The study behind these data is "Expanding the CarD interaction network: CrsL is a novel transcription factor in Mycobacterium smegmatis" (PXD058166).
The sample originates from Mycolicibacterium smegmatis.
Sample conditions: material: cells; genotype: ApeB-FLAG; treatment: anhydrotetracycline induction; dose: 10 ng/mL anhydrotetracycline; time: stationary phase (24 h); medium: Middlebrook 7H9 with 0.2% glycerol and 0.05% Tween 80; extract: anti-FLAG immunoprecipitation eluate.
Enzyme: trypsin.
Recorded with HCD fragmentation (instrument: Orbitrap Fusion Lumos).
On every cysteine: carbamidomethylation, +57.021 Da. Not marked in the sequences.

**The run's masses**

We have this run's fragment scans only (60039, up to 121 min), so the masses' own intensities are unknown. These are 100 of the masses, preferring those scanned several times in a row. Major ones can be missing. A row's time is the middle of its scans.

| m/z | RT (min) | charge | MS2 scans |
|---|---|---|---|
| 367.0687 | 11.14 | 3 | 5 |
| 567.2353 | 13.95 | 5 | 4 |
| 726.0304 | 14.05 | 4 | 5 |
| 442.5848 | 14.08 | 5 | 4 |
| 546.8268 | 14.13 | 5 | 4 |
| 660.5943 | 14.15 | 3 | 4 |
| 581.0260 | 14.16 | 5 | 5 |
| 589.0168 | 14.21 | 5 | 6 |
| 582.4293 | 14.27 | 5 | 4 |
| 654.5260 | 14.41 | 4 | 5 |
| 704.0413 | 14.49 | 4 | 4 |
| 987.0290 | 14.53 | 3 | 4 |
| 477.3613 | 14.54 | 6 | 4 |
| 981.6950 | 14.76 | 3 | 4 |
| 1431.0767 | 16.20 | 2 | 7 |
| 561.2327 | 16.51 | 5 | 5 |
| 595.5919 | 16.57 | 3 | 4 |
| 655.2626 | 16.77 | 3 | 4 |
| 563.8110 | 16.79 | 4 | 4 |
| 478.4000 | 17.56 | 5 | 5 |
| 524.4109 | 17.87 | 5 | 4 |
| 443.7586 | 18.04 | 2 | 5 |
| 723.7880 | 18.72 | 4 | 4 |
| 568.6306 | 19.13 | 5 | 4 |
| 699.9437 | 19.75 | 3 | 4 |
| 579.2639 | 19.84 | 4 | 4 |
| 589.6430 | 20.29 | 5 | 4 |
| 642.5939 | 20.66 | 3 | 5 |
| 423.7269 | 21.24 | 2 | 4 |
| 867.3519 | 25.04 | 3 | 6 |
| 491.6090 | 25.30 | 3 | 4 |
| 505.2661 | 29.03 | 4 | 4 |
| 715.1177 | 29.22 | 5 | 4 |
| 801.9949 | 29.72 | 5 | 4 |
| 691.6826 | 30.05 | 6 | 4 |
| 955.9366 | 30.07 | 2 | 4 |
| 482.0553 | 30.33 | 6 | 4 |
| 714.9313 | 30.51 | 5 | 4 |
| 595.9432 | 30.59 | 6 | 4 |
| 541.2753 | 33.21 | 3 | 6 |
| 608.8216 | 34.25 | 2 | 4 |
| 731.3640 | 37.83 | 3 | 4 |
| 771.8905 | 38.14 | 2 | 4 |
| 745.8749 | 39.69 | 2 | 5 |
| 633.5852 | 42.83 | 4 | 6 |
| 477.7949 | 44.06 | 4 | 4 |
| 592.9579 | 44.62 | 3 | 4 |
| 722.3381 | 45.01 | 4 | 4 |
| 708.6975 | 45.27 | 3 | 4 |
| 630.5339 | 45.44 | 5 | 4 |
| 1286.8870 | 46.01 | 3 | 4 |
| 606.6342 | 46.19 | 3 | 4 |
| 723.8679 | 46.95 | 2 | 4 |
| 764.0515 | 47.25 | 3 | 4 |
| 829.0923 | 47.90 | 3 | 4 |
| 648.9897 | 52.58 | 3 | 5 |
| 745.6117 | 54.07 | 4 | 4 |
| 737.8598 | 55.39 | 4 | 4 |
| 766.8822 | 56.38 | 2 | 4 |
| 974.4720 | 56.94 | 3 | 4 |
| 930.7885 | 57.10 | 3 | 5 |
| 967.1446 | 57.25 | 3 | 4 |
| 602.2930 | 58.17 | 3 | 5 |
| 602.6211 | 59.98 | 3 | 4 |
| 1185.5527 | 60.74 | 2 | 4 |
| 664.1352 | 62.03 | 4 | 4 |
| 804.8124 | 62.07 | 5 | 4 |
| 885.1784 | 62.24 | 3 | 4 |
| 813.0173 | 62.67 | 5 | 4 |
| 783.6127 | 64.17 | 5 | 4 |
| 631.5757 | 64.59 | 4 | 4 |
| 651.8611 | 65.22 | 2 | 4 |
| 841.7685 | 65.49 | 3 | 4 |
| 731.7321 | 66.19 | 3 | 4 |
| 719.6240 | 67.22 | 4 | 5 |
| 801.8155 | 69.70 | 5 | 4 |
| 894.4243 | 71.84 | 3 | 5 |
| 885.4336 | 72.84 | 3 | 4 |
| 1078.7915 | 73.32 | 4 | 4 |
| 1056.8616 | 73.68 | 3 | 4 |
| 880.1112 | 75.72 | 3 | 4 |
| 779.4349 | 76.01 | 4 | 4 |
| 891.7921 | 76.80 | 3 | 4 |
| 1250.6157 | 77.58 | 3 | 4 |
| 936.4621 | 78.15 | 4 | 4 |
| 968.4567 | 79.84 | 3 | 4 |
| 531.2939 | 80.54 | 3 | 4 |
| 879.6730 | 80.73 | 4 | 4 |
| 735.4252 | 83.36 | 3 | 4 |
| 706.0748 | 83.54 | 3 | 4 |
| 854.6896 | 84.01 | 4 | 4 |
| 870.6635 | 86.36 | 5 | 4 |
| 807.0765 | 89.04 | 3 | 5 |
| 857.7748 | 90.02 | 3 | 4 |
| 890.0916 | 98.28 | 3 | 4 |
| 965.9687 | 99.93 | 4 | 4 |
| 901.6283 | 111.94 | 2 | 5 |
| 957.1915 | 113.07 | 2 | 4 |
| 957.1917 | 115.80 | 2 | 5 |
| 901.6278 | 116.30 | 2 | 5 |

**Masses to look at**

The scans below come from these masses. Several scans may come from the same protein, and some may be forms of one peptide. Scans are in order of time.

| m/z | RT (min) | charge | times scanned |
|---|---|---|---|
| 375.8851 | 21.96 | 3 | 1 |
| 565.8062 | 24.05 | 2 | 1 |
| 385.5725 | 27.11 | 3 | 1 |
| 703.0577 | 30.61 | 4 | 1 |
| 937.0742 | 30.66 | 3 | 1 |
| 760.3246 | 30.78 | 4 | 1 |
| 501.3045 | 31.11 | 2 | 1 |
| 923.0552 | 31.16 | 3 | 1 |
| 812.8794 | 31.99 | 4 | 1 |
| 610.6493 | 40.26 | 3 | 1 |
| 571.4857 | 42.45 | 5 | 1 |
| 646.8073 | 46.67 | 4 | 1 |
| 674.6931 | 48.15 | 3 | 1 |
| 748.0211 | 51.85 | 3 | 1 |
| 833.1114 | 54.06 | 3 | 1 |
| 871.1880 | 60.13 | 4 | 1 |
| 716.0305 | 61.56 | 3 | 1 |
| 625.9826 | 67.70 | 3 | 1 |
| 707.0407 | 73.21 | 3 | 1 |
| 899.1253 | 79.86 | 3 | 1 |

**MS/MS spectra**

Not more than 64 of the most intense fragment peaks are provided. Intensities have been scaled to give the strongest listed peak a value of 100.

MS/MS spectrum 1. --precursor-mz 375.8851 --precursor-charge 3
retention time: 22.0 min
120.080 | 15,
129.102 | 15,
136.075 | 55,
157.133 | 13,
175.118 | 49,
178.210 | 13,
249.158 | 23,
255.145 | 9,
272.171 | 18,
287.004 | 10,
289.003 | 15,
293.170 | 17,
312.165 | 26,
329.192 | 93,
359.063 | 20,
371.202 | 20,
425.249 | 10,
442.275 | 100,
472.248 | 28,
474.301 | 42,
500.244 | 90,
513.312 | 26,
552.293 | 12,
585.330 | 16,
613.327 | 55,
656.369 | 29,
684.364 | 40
Fragment ions: {"y1 +R": 175.118, "y2 +P": 272.171, "y3 +G": 329.192, "y4 +L": 442.275, "y5 +A": 513.312, "b3 +VRD": 371.202, "b4 +E": 500.244, "b5 +L": 613.327, "b6 +A": 684.364, "y2-NH3": 255.145, "y3-NH3": 312.165, "y4-NH3": 425.249, "b2-NH3²⁺": 120.080, "a4": 472.248, "a5": 585.330, "a6": 656.369}
ID: VRDELALGPR
Chance of being right: 99%
From: ABC transporter related protein (MSMEI_6542, I7FVL1)

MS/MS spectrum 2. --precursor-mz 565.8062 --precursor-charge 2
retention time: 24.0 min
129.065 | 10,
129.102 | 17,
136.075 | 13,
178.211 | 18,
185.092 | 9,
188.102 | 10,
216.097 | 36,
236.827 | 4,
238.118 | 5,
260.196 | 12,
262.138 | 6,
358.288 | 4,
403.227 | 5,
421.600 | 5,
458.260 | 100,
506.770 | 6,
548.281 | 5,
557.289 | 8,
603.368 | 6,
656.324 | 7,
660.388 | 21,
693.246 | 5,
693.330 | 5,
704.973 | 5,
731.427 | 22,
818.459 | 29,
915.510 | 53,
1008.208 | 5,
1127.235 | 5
Fragment ions: {"y2 +LK": 260.196, "y5 +TIE": 603.368, "y6 +G": 660.388, "y7 +A": 731.427, "y8 +S": 818.459, "y9 +P": 915.510, "y9²⁺": 458.260, "b2 +TN": 216.097, "y1-H2O": 129.102, "y10-NH3²⁺": 506.770, "a2": 188.102, "precursor-NH3²⁺": 557.289, "AG internal": 129.065, "PS internal": 185.092}
ID: TNPSAGTIELK
Chance of being right: 99%
From: DUF2993 domain-containing protein (MSMEI_0901, I7G2Q9)

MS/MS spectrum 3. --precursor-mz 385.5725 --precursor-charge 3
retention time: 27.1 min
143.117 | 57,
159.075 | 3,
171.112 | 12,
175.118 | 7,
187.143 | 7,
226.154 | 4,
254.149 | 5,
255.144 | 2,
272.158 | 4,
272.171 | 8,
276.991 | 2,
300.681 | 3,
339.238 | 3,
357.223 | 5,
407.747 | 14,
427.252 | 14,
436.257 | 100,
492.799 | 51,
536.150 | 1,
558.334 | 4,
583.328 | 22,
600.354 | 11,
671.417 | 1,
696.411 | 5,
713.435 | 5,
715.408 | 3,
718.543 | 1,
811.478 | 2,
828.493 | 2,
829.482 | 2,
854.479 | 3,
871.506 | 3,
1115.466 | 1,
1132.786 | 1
Fragment ions: {"y1 +R": 175.118, "y2 +P": 272.171, "y5 +TAR": 600.354, "y5²⁺": 300.681, "y6 +I": 713.435, "y6²⁺": 357.223, "y7²⁺ +T": 407.747, "y8 +G": 871.506, "y8²⁺": 436.257, "y9²⁺ +I": 492.799, "b2 +GL": 171.112, "y2-NH3": 255.144, "y5-NH3": 583.328, "y6-NH3": 696.411, "y8-NH3": 854.479, "y8-H2O²⁺": 427.252, "a2": 143.117, "GT internal": 159.075, "IGT-H2O internal": 254.149, "IGT internal": 272.158}
ID: GLIGTITARPR
Chance of being right: 99%
From: DUF2993 domain-containing protein (MSMEI_0901, I7G2Q9)

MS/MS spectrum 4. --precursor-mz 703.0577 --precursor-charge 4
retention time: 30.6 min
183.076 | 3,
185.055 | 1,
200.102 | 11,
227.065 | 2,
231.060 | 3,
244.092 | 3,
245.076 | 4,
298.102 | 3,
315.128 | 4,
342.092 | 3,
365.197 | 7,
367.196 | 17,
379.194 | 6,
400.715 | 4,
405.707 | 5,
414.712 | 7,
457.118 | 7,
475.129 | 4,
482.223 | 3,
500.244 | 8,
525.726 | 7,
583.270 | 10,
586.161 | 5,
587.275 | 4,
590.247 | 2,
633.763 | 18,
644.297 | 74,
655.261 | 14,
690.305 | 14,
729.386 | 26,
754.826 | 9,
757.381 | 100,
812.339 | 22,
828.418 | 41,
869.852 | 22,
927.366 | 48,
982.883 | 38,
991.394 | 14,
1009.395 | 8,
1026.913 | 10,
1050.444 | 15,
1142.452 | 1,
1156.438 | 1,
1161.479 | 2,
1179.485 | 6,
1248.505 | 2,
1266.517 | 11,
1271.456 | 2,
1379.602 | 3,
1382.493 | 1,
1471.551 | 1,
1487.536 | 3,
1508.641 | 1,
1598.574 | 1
Fragment ions: {"y3 +GYK": 367.196, "y4 +D": 482.223, "y5 +T": 583.270, "y7 +ND": 812.339, "y9 +HT": 1050.444, "y9²⁺": 525.726, "y10 +E": 1179.485, "y10²⁺": 590.247, "y11 +S": 1266.517, "y11²⁺": 633.763, "y12 +L": 1379.602, "y12²⁺": 690.305, "y13 +E": 1508.641, "y13²⁺": 754.826, "y15²⁺ +DD": 869.852, "y16²⁺ +D": 927.366, "y17²⁺ +Q": 991.394, "y18²⁺ +A": 1026.913, "b4": 500.244, "b5 +S": 587.275, "b6 +G": 644.297, "b7 +L": 757.381, "b7²⁺": 379.194, "b8 +A": 828.418, "b8²⁺": 414.712, "y10-H2O": 1161.479, "y11-H2O": 1248.505, "y17-NH3²⁺": 982.883, "b8-H2O²⁺": 405.707, "a7": 729.386, "AQ internal": 200.102, "DE-H2O internal": 227.065, "DD internal": 231.060, "QD internal": 244.092, "DE internal": 245.076, "AQD internal": 315.128, "DDDE internal": 475.129}
ID: DRIDSGLAQDDDELSEHTNDTDGYK
Chance of being right: 99%
From: Preprotein translocase, YajC subunit (yajC, A0QWJ1)

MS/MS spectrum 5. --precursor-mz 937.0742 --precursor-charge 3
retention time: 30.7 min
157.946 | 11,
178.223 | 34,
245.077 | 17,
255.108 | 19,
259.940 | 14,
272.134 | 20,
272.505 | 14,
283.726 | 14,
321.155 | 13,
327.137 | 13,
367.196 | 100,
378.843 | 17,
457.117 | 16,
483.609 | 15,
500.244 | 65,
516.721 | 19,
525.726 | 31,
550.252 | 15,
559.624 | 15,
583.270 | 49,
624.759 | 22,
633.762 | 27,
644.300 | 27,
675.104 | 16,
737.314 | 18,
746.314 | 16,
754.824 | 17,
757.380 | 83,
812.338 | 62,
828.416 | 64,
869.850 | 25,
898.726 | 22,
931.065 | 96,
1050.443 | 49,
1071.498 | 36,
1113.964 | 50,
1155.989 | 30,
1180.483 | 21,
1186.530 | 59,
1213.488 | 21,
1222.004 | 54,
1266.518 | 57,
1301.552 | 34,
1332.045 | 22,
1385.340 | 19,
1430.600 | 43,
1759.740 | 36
The same neutral mass as scan 4, at another charge and at about the same time. Recurring here: that scan's y5, y7, y9, y9²⁺, y11, y11²⁺, y13²⁺ and y15²⁺.
Fragment ions: {"y3 +GYK": 367.196, "y5 +TD": 583.270, "y7 +ND": 812.338, "y9 +HT": 1050.443, "y9²⁺": 525.726, "y11 +SE": 1266.518, "y11²⁺": 633.762, "y13²⁺ +EL": 754.824, "y15²⁺ +DD": 869.850, "y24³⁺": 898.726, "b2 +DR": 272.134, "b4 +ID": 500.244, "b6 +SG": 644.300, "b7 +L": 757.380, "b8 +A": 828.416, "b10 +QD": 1071.498, "b11 +D": 1186.530, "b12 +D": 1301.552, "b13 +E": 1430.600, "b16 +LSE": 1759.740, "b20²⁺": 1113.964, "b22²⁺ +TD": 1222.004, "b24²⁺ +GY": 1332.045, "y9-H2O²⁺": 516.721, "y11-H2O²⁺": 624.759, "y13-NH3²⁺": 746.314, "b2-NH3": 255.108, "b22-NH3²⁺": 1213.488, "precursor-H2O³⁺": 931.065, "DE internal": 245.077}
ID: DRIDSGLAQDDDELSEHTNDTDGYK
Chance of being right: 99%
From: Preprotein translocase, YajC subunit (yajC, A0QWJ1)

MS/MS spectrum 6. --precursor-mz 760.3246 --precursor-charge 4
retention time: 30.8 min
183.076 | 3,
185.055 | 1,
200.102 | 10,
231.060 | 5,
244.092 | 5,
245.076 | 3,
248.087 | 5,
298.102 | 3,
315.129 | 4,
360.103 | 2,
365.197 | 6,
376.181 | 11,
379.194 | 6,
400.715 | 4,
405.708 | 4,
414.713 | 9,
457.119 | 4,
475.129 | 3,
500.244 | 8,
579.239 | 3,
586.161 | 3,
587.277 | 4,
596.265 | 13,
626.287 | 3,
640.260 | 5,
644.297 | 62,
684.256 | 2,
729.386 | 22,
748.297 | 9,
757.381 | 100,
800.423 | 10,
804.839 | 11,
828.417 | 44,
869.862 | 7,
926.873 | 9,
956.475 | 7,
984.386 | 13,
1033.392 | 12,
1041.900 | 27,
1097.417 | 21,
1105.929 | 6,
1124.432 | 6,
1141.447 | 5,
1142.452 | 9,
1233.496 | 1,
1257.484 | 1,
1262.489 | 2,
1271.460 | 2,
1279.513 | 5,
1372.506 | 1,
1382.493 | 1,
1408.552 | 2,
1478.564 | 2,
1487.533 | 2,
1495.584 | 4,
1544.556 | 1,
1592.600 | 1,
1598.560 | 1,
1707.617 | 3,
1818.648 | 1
Against scan 4, this peptide measures about 229.07 Da heavier. The peaks in common include scan 4's b4, b5, b6, b7, b7²⁺, b8 and b8²⁺. Moved by the same mass, divided by the ion's charge: scan 4's y3 to 596.265 (y5 here), y9 to 1279.513 (y11 here), y9²⁺ to 640.260 (y11²⁺ here), y10 to 1408.552 (y12 here), y11 to 1495.584 (y13 here).
Fragment ions: {"y2 +ND": 248.087, "y3 +K": 376.181, "y5 +GY": 596.265, "y10": 1142.452, "y11 +H": 1279.513, "y11²⁺": 640.260, "y12 +E": 1408.552, "y13 +S": 1495.584, "y13²⁺": 748.297, "y14²⁺ +L": 804.839, "y16²⁺ +DE": 926.873, "y17²⁺ +D": 984.386, "y18²⁺ +D": 1041.900, "y19²⁺ +Q": 1105.929, "y20²⁺ +A": 1141.447, "b4": 500.244, "b5 +S": 587.277, "b6 +G": 644.297, "b7 +L": 757.381, "b7²⁺": 379.194, "b8 +A": 828.417, "b8²⁺": 414.713, "b9 +Q": 956.475, "y2-NH3": 231.060, "y5-NH3": 579.239, "y11-NH3": 1262.489, "y13-NH3": 1478.564, "y18-NH3²⁺": 1033.392, "y19-NH3²⁺": 1097.417, "b6-H2O": 626.287, "b8-H2O²⁺": 405.708, "a7": 729.386, "a8": 800.423, "AQ internal": 200.102, "QD internal": 244.092, "DE internal": 245.076, "AQD internal": 315.129, "DDE internal": 360.103, "DDDE internal": 475.129}
ID: DRIDSGLAQDDDELSEHTNDTDGYKND
Chance of being right: 99%
From: Preprotein translocase, YajC subunit (yajC, A0QWJ1)

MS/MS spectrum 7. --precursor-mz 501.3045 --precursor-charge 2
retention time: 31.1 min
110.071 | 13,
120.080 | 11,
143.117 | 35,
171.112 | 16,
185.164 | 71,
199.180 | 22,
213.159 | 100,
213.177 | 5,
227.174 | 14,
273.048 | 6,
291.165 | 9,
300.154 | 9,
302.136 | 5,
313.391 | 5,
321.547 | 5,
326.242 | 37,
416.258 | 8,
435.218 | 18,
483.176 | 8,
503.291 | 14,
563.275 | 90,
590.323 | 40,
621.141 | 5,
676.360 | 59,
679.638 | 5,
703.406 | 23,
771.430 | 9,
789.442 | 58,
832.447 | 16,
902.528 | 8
Fragment ions: {"y3 +SGK": 291.165, "y5 +SG": 435.218, "y7 +GA": 563.275, "y8 +L": 676.360, "y9 +L": 789.442, "y10 +L": 902.528, "b2 +VL": 213.159, "b3 +L": 326.242, "y9-H2O": 771.430, "a2": 185.164, "LG-CO internal": 143.117, "LG internal": 171.112, "LL-CO internal": 199.180, "LL internal": 227.174}
ID: VLLLGASGSGK
Chance of being right: 99%
From: ABC transporter related protein (MSMEI_6542, I7FVL1)

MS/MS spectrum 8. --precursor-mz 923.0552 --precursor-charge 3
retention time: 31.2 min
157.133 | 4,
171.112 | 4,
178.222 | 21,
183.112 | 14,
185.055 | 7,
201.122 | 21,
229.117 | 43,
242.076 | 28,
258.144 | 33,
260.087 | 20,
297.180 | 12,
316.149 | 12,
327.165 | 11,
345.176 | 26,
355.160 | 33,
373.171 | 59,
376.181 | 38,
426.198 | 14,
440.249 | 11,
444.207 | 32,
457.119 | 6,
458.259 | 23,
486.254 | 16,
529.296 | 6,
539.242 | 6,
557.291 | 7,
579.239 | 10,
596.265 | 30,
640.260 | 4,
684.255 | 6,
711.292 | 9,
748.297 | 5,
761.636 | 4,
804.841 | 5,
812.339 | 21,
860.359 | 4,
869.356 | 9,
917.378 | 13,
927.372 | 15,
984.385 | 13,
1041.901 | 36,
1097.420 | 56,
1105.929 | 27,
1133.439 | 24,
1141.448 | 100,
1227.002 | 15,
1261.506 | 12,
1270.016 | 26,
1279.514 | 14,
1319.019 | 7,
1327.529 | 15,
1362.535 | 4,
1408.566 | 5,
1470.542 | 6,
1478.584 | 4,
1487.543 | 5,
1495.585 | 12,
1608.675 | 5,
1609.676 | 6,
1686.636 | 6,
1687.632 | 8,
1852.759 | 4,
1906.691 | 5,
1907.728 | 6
Compared with scan 6, the neutral mass is about 271.13 Da lighter. The peaks in common include scan 6's y12, y13, y13²⁺, y14²⁺, y17²⁺, y18²⁺, y19²⁺ and y20²⁺. Shifted by that mass: that scan's b4 to 229.117 (b2 here), b5 to 316.149 (b3 here), b6 to 373.171 (b4 here), b7 to 486.254 (b5 here), b8 to 557.291 (b6 here).
Fragment ions: {"y3 +KND": 376.181, "y4 +Y": 539.242, "y5 +G": 596.265, "y6 +D": 711.292, "y7 +T": 812.339, "y8 +D": 927.372, "y11 +HTN": 1279.514, "y11²⁺": 640.260, "y12 +E": 1408.566, "y13 +S": 1495.585, "y13²⁺": 748.297, "y14 +L": 1608.675, "y14²⁺": 804.841, "y15²⁺ +E": 869.356, "y17²⁺ +DD": 984.385, "y18²⁺ +D": 1041.901, "y19²⁺ +Q": 1105.929, "y20²⁺ +A": 1141.448, "y23²⁺ +SGL": 1270.016, "y24²⁺ +D": 1327.529, "b2 +ID": 229.117, "b3 +S": 316.149, "b4 +G": 373.171, "b5 +L": 486.254, "b6 +A": 557.291, "y5-NH3": 579.239, "y11-H2O": 1261.506, "y15-H2O²⁺": 860.359, "y19-NH3²⁺": 1097.420, "y24-NH3²⁺": 1319.019, "b4-H2O": 355.160, "a2": 201.122, "a4": 345.176, "a5": 458.259, "a6": 529.296, "precursor-NH3³⁺": 917.378, "GL internal": 171.112, "DSG-H2O internal": 242.076, "SGL internal": 258.144, "DSG internal": 260.087, "y14 13C": 1609.676}
ID: IDSGLAQDDDELSEHTNDTDGYKND
Chance of being right: 99%
From: Preprotein translocase, YajC subunit (yajC, A0QWJ1)

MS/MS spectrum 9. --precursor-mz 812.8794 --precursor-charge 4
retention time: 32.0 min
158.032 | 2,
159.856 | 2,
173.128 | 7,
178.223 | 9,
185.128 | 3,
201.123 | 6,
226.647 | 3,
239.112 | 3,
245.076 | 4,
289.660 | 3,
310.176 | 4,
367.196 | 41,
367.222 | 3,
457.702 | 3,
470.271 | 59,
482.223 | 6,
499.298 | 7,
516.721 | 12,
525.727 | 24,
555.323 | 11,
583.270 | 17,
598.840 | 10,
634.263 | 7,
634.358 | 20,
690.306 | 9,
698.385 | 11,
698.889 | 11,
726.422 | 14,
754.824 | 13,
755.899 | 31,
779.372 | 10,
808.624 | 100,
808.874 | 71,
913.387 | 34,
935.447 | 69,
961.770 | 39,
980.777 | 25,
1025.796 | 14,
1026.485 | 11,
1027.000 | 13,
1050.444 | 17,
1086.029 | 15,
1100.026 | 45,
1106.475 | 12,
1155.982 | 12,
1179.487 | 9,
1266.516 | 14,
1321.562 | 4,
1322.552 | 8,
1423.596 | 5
Compared with scan 4, the neutral mass is about 439.29 Da heavier. Recurring here: that scan's y4, y5, y9, y9²⁺, y10, y11, y12²⁺ and y13²⁺. Shifted by that mass, divided by the ion's charge: that scan's b7²⁺ to 598.840 (b11²⁺ here), b8²⁺ to 634.358 (b12²⁺ here).
Fragment ions: {"y2 +YK": 310.176, "y3 +G": 367.196, "y4 +D": 482.223, "y5 +T": 583.270, "y8 +TND": 913.387, "y9 +H": 1050.444, "y9²⁺": 525.727, "y10 +E": 1179.487, "y11 +S": 1266.516, "y12²⁺ +L": 690.306, "y13²⁺ +E": 754.824, "b2 +LA": 185.128, "b5 +VRD": 555.323, "b8²⁺ +RID": 470.271, "b11²⁺ +SGL": 598.840, "b12²⁺ +A": 634.358, "b13²⁺ +Q": 698.385, "b14²⁺ +D": 755.899, "b17²⁺ +DDE": 935.447, "b20²⁺ +LSE": 1100.026, "b21³⁺ +H": 779.372, "y9-H2O²⁺": 516.721, "b19-NH3²⁺": 1027.000, "precursor-NH3⁴⁺": 808.624, "LS-CO internal": 173.128, "LS internal": 201.123, "HT internal": 239.112, "DE internal": 245.076, "b13²⁺ 13C": 698.889, "precursor-NH3⁴⁺ 13C": 808.874}
ID: LAVRDRIDSGLAQDDDELSEHTNDTDGYK
Chance of being right: 99%
From: Preprotein translocase, YajC subunit (yajC, A0QWJ1)

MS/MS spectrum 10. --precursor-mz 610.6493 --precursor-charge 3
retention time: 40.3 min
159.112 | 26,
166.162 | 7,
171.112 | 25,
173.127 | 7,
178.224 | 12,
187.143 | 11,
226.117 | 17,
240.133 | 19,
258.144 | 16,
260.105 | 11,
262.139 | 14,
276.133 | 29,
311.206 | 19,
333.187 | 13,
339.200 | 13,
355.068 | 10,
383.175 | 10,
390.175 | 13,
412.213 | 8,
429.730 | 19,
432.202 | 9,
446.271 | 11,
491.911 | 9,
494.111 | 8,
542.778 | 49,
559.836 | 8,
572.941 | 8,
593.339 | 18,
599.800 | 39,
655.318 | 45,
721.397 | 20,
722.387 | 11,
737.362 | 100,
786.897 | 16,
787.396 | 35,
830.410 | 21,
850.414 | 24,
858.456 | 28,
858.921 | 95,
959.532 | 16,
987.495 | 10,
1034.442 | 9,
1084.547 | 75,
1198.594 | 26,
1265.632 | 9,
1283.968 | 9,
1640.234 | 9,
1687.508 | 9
Fragment ions: {"y3 +TGR": 333.187, "y4 +L": 446.271, "y5 +F": 593.339, "y6 +Q": 721.397, "y7 +H": 858.456, "y7²⁺": 429.730, "y8 +E": 987.495, "y9 +P": 1084.547, "y9²⁺": 542.778, "y10 +N": 1198.594, "y10²⁺": 599.800, "y12²⁺ +FQ": 737.362, "y13²⁺ +V": 786.897, "y14²⁺ +S": 830.410, "y15²⁺ +G": 858.921, "b2 +IG": 171.112, "b3 +S": 258.144, "y11-NH3²⁺": 655.318, "y15-NH3²⁺": 850.414, "b3-H2O": 240.133, "b4-H2O": 339.200, "FQ internal": 276.133, "FQN internal": 390.175}
ID: IGSVFQNPEHQFLTGR
Chance of being right: 99%
From: ABC transporter related protein (MSMEI_6542, I7FVL1)

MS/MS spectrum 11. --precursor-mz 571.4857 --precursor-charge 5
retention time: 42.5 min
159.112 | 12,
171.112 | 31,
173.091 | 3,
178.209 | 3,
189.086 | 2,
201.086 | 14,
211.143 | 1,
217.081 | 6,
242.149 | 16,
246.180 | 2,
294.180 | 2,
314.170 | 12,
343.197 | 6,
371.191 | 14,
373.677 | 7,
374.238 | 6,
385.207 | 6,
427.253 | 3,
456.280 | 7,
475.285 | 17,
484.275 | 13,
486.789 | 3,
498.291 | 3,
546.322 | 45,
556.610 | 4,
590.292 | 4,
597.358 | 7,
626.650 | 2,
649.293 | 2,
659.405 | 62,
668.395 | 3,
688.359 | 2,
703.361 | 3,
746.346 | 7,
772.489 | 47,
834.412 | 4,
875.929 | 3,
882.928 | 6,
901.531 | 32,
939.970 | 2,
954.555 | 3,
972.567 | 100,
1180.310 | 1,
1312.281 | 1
Fragment ions: {"y5": 649.293, "y6 +P": 746.346, "y6²⁺": 373.677, "b13²⁺": 703.361, "b15²⁺ +FD": 834.412, "b15³⁺": 556.610, "b16³⁺ +T": 590.292, "b16-H2O²⁺": 875.929}
ID: LRADRGDAHNVSIFDTPLEPEMVDR
Chance of being right: 60%
From: Transmembrane protein (MSMEI_0960, I7F798), if the peptide is right
Looks chimeric with: AVAELLATAGVK (2+), giving b2 171.112, b3 242.149, y2 246.180, b4 371.191, y4 374.238, y5 475.285, b5 484.275, y6 546.322, b6 597.358, y7 659.405, b7 668.395, y8 772.489, y9 901.531, y10 972.567

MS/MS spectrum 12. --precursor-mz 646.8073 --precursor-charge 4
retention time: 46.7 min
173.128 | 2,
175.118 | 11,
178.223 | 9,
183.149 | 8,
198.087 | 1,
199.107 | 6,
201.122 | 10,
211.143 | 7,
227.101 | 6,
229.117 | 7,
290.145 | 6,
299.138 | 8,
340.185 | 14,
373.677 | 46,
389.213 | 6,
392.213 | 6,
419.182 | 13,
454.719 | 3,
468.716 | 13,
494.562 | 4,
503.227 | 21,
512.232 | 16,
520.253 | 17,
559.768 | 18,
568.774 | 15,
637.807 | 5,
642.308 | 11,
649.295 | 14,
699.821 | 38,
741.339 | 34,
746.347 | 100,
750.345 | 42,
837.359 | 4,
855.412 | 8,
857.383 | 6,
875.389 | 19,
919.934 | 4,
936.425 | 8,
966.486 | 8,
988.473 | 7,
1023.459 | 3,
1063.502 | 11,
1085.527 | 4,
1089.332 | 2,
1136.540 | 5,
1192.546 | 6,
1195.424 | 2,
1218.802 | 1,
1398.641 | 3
Fragment ions: {"y1 +R": 175.118, "y2 +D": 290.145, "y3 +V": 389.213, "y4 +M": 520.253, "y5 +E": 649.295, "y6 +P": 746.347, "y6²⁺": 373.677, "y7 +E": 875.389, "y8 +L": 988.473, "y9 +P": 1085.527, "b8": 837.359, "b8²⁺": 419.182, "b9 +V": 936.425, "b9²⁺": 468.716, "b10 +S": 1023.459, "b10²⁺": 512.232, "b11 +I": 1136.540, "b11²⁺": 568.774, "b12²⁺ +F": 642.308, "b13 +D": 1398.641, "b13²⁺": 699.821, "b14²⁺ +T": 750.345, "b16²⁺ +PL": 855.412, "b17²⁺ +E": 919.934, "y4-NH3": 503.227, "y7-H2O": 857.383, "b11-H2O²⁺": 559.768, "b14-H2O²⁺": 741.339, "SI-CO internal": 173.128, "PL-CO internal": 183.149, "TP internal": 199.107, "SI internal": 201.122, "PL internal": 211.143, "EP internal": 227.101, "PLE internal": 340.185}
ID: ADRGDAHNVSIFDTPLEPEMVDR
Chance of being right: 99%
From: Transmembrane protein (MSMEI_0960, I7F798)

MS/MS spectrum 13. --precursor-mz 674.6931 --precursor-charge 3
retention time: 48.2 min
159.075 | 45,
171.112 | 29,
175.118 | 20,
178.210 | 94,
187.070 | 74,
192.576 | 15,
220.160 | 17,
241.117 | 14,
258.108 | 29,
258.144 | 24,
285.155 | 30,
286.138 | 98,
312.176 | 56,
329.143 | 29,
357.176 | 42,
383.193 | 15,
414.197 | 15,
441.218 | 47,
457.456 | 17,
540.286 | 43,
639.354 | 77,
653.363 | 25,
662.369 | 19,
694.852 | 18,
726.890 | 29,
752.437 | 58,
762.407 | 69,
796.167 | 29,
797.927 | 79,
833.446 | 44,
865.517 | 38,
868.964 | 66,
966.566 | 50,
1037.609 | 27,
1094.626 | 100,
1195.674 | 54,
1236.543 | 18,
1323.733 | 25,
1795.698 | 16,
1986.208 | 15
Fragment ions: {"y1 +R": 175.118, "y2 +H": 312.176, "y3 +E": 441.218, "y4 +V": 540.286, "y5 +V": 639.354, "y6 +I": 752.437, "y7 +L": 865.517, "y8 +T": 966.566, "y9 +A": 1037.609, "y10 +G": 1094.626, "y11 +T": 1195.674, "y12 +Q": 1323.733, "y12²⁺": 662.369, "y13²⁺ +E": 726.890, "y14²⁺ +A": 762.407, "y15²⁺ +A": 797.927, "y16²⁺ +A": 833.446, "y17²⁺ +A": 868.964, "b2 +DA": 187.070, "b3 +V": 286.138, "b4 +A": 357.176, "y12-H2O²⁺": 653.363, "a2": 159.075, "a3": 258.144, "AV internal": 171.112, "EQ internal": 258.108, "AAAA internal": 285.155, "AEQ internal": 329.143}
ID: DAVAAAAEQTGATLIVVEHR
Chance of being right: 99%
From: ABC transporter related protein (MSMEI_6542, I7FVL1)

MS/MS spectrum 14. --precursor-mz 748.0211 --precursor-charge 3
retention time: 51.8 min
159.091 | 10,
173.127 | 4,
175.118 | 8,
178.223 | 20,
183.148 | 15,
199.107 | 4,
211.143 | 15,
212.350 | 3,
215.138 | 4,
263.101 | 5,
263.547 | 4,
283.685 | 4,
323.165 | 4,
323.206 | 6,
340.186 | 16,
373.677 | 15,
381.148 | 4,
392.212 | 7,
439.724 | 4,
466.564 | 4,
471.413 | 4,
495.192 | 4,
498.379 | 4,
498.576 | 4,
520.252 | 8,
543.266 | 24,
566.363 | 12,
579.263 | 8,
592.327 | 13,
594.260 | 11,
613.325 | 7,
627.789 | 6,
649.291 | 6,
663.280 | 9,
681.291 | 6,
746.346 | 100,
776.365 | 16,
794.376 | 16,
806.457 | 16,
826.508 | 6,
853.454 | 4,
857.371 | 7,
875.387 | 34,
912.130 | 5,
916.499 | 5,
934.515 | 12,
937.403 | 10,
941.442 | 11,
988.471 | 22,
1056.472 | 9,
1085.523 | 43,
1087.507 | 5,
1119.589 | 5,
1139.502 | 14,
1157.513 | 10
Relative to scan 12, this peptide measures about 342.16 Da lighter. Recurring here: that scan's y1, y4, y5, y6, y6²⁺, y7, y8 and y9. Moved by the same mass: scan 12's b8 to 495.192 (b5 here), b9 to 594.260 (b6 here), b10 to 681.291 (b7 here), b11 to 794.376 (b8 here), b13 to 1056.472 (b10 here).
Fragment ions: {"y1 +R": 175.118, "y4 +MVD": 520.252, "y5 +E": 649.291, "y6 +P": 746.346, "y6²⁺": 373.677, "y7 +E": 875.387, "y8 +L": 988.471, "y9 +P": 1085.523, "y9²⁺": 543.266, "b4": 381.148, "b5 +N": 495.192, "b6 +V": 594.260, "b7 +S": 681.291, "b8 +I": 794.376, "b9 +F": 941.442, "b10 +D": 1056.472, "b11 +T": 1157.513, "b11²⁺": 579.263, "b12²⁺ +P": 627.789, "y7-H2O": 857.371, "b7-H2O": 663.280, "b8-H2O": 776.365, "b11-H2O": 1139.502, "PL-CO internal": 183.148, "TP internal": 199.107, "PL internal": 211.143, "FD internal": 263.101, "PLE internal": 340.186}
ID: GDAHNVSIFDTPLEPEMVDR
Chance of being right: 99%
From: Transmembrane protein (MSMEI_0960, I7F798)

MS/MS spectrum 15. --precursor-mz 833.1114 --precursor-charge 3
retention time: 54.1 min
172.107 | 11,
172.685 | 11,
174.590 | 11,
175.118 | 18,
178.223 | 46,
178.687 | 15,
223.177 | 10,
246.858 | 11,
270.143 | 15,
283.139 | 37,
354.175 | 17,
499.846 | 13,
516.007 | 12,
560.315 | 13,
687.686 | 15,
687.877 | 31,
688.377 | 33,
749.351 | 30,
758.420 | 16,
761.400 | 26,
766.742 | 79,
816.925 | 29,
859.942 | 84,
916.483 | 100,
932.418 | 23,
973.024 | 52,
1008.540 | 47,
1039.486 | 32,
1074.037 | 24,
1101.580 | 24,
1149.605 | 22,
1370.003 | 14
Fragment ions: {"y1 +R": 175.118, "y13²⁺": 687.877, "y17²⁺": 859.942, "y18²⁺ +L": 916.483, "y19²⁺ +L": 973.024, "y23²⁺": 1149.605, "y23³⁺": 766.742, "b5": 354.175, "b12": 1008.540, "a3": 172.107, "PGQ internal": 283.139, "y13²⁺ 13C": 688.377}
ID: AGAPGQALLSAADLAVGYRGGPVTER
Chance of being right: 90%
From: ABC transporter related protein (MSMEI_6542, I7FVL1)

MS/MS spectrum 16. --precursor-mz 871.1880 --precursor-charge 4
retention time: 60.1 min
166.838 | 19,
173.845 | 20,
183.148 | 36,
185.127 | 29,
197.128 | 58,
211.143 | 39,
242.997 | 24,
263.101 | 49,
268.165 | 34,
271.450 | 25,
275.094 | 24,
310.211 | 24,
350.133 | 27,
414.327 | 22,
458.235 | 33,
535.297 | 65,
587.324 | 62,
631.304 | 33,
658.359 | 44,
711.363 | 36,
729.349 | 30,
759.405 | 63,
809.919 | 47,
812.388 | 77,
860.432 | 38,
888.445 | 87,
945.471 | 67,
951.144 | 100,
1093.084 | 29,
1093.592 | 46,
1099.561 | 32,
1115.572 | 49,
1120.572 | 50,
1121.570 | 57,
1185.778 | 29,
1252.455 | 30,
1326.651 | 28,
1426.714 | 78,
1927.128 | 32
Fragment ions: {"y5": 587.324, "y6 +A": 658.359, "y7 +T": 759.405, "y8 +E": 888.445, "y10 +NI": 1115.572, "y25³⁺": 951.144, "b6": 631.304, "y13-NH3": 1426.714, "SFD internal": 350.133}
ID: ASFDPLPPFLLQHMSGHYTNINIETAGNQIR
Chance of being right: 60%
From: DUF2993 domain-containing protein (MSMEI_0901, I7G2Q9), if the peptide is right

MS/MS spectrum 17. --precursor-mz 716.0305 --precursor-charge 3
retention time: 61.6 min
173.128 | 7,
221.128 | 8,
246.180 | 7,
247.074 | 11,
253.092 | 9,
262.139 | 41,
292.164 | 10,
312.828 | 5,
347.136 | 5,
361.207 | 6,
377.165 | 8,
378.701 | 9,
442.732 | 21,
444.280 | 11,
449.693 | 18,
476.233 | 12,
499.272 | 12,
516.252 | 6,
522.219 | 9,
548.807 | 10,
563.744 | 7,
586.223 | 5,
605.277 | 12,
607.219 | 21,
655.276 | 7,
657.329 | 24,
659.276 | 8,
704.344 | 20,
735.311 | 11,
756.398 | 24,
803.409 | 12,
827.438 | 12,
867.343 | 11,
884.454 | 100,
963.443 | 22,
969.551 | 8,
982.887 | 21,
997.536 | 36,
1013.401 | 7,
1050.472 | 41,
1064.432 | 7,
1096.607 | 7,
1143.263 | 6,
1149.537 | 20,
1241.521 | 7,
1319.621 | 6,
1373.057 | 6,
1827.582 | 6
Fragment ions: {"y2 +VK": 246.180, "y3 +D": 361.207, "y4 +D": 476.233, "y5 +E": 605.277, "y6 +V": 704.344, "y7 +V": 803.409, "y8 +C": 963.443, "y9 +S": 1050.472, "y10 +V": 1149.537, "b6": 657.329, "b7 +V": 756.398, "b7²⁺": 378.701, "b8 +A": 827.438, "b9 +G": 884.454, "b9²⁺": 442.732, "b10 +I": 997.536, "b10²⁺": 499.272, "b11 +V": 1096.607, "b11²⁺": 548.807, "VSC internal": 347.136}
ID: NRADSIVAGIVSCVVEDDVK
Chance of being right: 99%
From: DUF2993 domain-containing protein (MSMEI_0901, I7G2Q9)

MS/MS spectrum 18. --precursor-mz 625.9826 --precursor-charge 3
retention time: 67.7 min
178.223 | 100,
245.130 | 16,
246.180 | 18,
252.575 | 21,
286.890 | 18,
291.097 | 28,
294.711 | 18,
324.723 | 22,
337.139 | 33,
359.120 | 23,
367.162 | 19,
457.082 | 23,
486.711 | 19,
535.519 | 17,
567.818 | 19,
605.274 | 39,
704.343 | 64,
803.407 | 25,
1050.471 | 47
Against scan 17, the neutral mass is about 270.14 Da lighter. Shared peaks include that scan's y2, y5, y6, y7 and y9.
Fragment ions: {"y2 +VK": 246.180, "y5 +EDD": 605.274, "y6 +V": 704.343, "y7 +V": 803.407, "y9 +SC": 1050.471}
ID: ADSIVAGIVSCVVEDDVK
Chance of being right: 90%
From: DUF2993 domain-containing protein (MSMEI_0901, I7G2Q9)

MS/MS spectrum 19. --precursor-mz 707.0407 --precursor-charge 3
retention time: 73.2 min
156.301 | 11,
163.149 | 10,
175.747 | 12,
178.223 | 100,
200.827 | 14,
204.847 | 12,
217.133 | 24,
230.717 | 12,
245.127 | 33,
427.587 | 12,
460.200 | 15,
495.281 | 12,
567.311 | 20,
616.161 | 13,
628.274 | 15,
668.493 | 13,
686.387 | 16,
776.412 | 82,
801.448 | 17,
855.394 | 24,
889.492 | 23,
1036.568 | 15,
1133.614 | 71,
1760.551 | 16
Fragment ions: {"y8": 776.412, "y9 +I": 889.492, "y10 +F": 1036.568, "y11 +P": 1133.614, "y11²⁺": 567.311, "b6-H2O": 628.274, "b8-H2O": 855.394, "PF-CO internal": 217.133, "PF internal": 245.127}
ID: QTVADMVQLPFIGSAISDVK
Chance of being right: 60%
From: DUF2993 domain-containing protein (MSMEI_0901, I7G2Q9), if the peptide is right

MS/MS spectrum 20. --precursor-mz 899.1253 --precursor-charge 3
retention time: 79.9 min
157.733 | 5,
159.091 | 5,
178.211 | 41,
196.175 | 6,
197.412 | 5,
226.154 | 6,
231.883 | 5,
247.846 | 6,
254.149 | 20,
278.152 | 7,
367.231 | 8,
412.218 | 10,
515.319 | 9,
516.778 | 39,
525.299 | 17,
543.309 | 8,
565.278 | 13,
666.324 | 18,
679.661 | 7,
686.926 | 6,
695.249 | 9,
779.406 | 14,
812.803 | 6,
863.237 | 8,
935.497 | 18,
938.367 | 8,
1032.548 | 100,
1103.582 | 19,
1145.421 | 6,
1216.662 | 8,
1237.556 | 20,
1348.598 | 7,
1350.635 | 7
Fragment ions: {"y2 +MK": 278.152, "y4 +TW": 565.278, "y5 +T": 666.324, "y6 +I": 779.406, "y8 +GV": 935.497, "y9 +P": 1032.548, "y9²⁺": 516.778, "y10 +A": 1103.582, "y11 +I": 1216.662, "b6": 543.309, "b12": 1237.556, "b13 +L": 1350.635, "b3-H2O": 254.149, "b5-H2O": 412.218, "b6-H2O": 525.299, "a6": 515.319, "PGVI internal": 367.231, "immonium W": 159.091}
ID: GTITGISDDYVDLEIAPGVITTWMK
Chance of being right: 90%
From: Preprotein translocase, YajC subunit (yajC, A0QWJ1)

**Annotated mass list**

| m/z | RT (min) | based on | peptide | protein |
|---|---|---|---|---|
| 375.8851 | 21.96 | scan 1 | VRDELALGPR | ABC transporter related protein (I7FVL1) |
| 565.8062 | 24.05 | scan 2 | TNPSAGTIELK | DUF2993 domain-containing protein (I7G2Q9) |
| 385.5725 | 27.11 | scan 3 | GLIGTITARPR | DUF2993 domain-containing protein (I7G2Q9) |
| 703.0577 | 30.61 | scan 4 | DRIDSGLAQDDDELSEHTNDTDGYK | yajC |
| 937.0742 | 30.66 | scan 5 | DRIDSGLAQDDDELSEHTNDTDGYK | yajC |
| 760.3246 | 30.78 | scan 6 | DRIDSGLAQDDDELSEHTNDTDGYKND | yajC |
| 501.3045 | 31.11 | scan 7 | VLLLGASGSGK | ABC transporter related protein (I7FVL1) |
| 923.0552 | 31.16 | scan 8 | IDSGLAQDDDELSEHTNDTDGYKND | yajC |
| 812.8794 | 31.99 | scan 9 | LAVRDRIDSGLAQDDDELSEHTNDTDGYK | yajC |
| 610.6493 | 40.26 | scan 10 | IGSVFQNPEHQFLTGR | ABC transporter related protein (I7FVL1) |
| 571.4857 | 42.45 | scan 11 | LRADRGDAHNVSIFDTPLEPEMVDR (uncertain) | Transmembrane protein (I7F798), if the peptide is right |
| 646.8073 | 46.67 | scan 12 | ADRGDAHNVSIFDTPLEPEMVDR | Transmembrane protein (I7F798) |
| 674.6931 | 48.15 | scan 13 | DAVAAAAEQTGATLIVVEHR | ABC transporter related protein (I7FVL1) |
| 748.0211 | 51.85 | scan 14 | GDAHNVSIFDTPLEPEMVDR | Transmembrane protein (I7F798) |
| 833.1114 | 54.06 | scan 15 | AGAPGQALLSAADLAVGYRGGPVTER | ABC transporter related protein (I7FVL1) |
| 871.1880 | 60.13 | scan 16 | ASFDPLPPFLLQHMSGHYTNINIETAGNQIR (uncertain) | DUF2993 domain-containing protein (I7G2Q9), if the peptide is right |
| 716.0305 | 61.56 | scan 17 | NRADSIVAGIVSCVVEDDVK | DUF2993 domain-containing protein (I7G2Q9) |
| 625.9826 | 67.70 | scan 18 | ADSIVAGIVSCVVEDDVK | DUF2993 domain-containing protein (I7G2Q9) |
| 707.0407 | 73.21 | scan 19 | QTVADMVQLPFIGSAISDVK (uncertain) | DUF2993 domain-containing protein (I7G2Q9), if the peptide is right |
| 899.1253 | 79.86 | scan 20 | GTITGISDDYVDLEIAPGVITTWMK | yajC |

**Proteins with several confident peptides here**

- Scans 1, 7, 10, 13 and 15: 5 peptides of ABC transporter related protein (MSMEI_6542, I7FVL1). These scans cover residues 40-50, 185-204, 259-284 and 350-375 of its 491 residues.
- Scans 2, 3, 17 and 18: 4 peptides of DUF2993 domain-containing protein (MSMEI_0901, I7G2Q9). These scans cover residues 99-118 and 211-232 of its 311 residues. Scans 16 and 19 may belong here too.
- Scans 4, 5, 6, 8, 9 and 20: 5 peptides of Preprotein translocase, YajC subunit (yajC, A0QWJ1). These scans cover residues 52-107 of its 107 residues.
- Scans 12 and 14: 2 peptides of Transmembrane protein (MSMEI_0960, I7F798). These scans cover residues 70-92 of its 126 residues. Scan 11 may belong here too.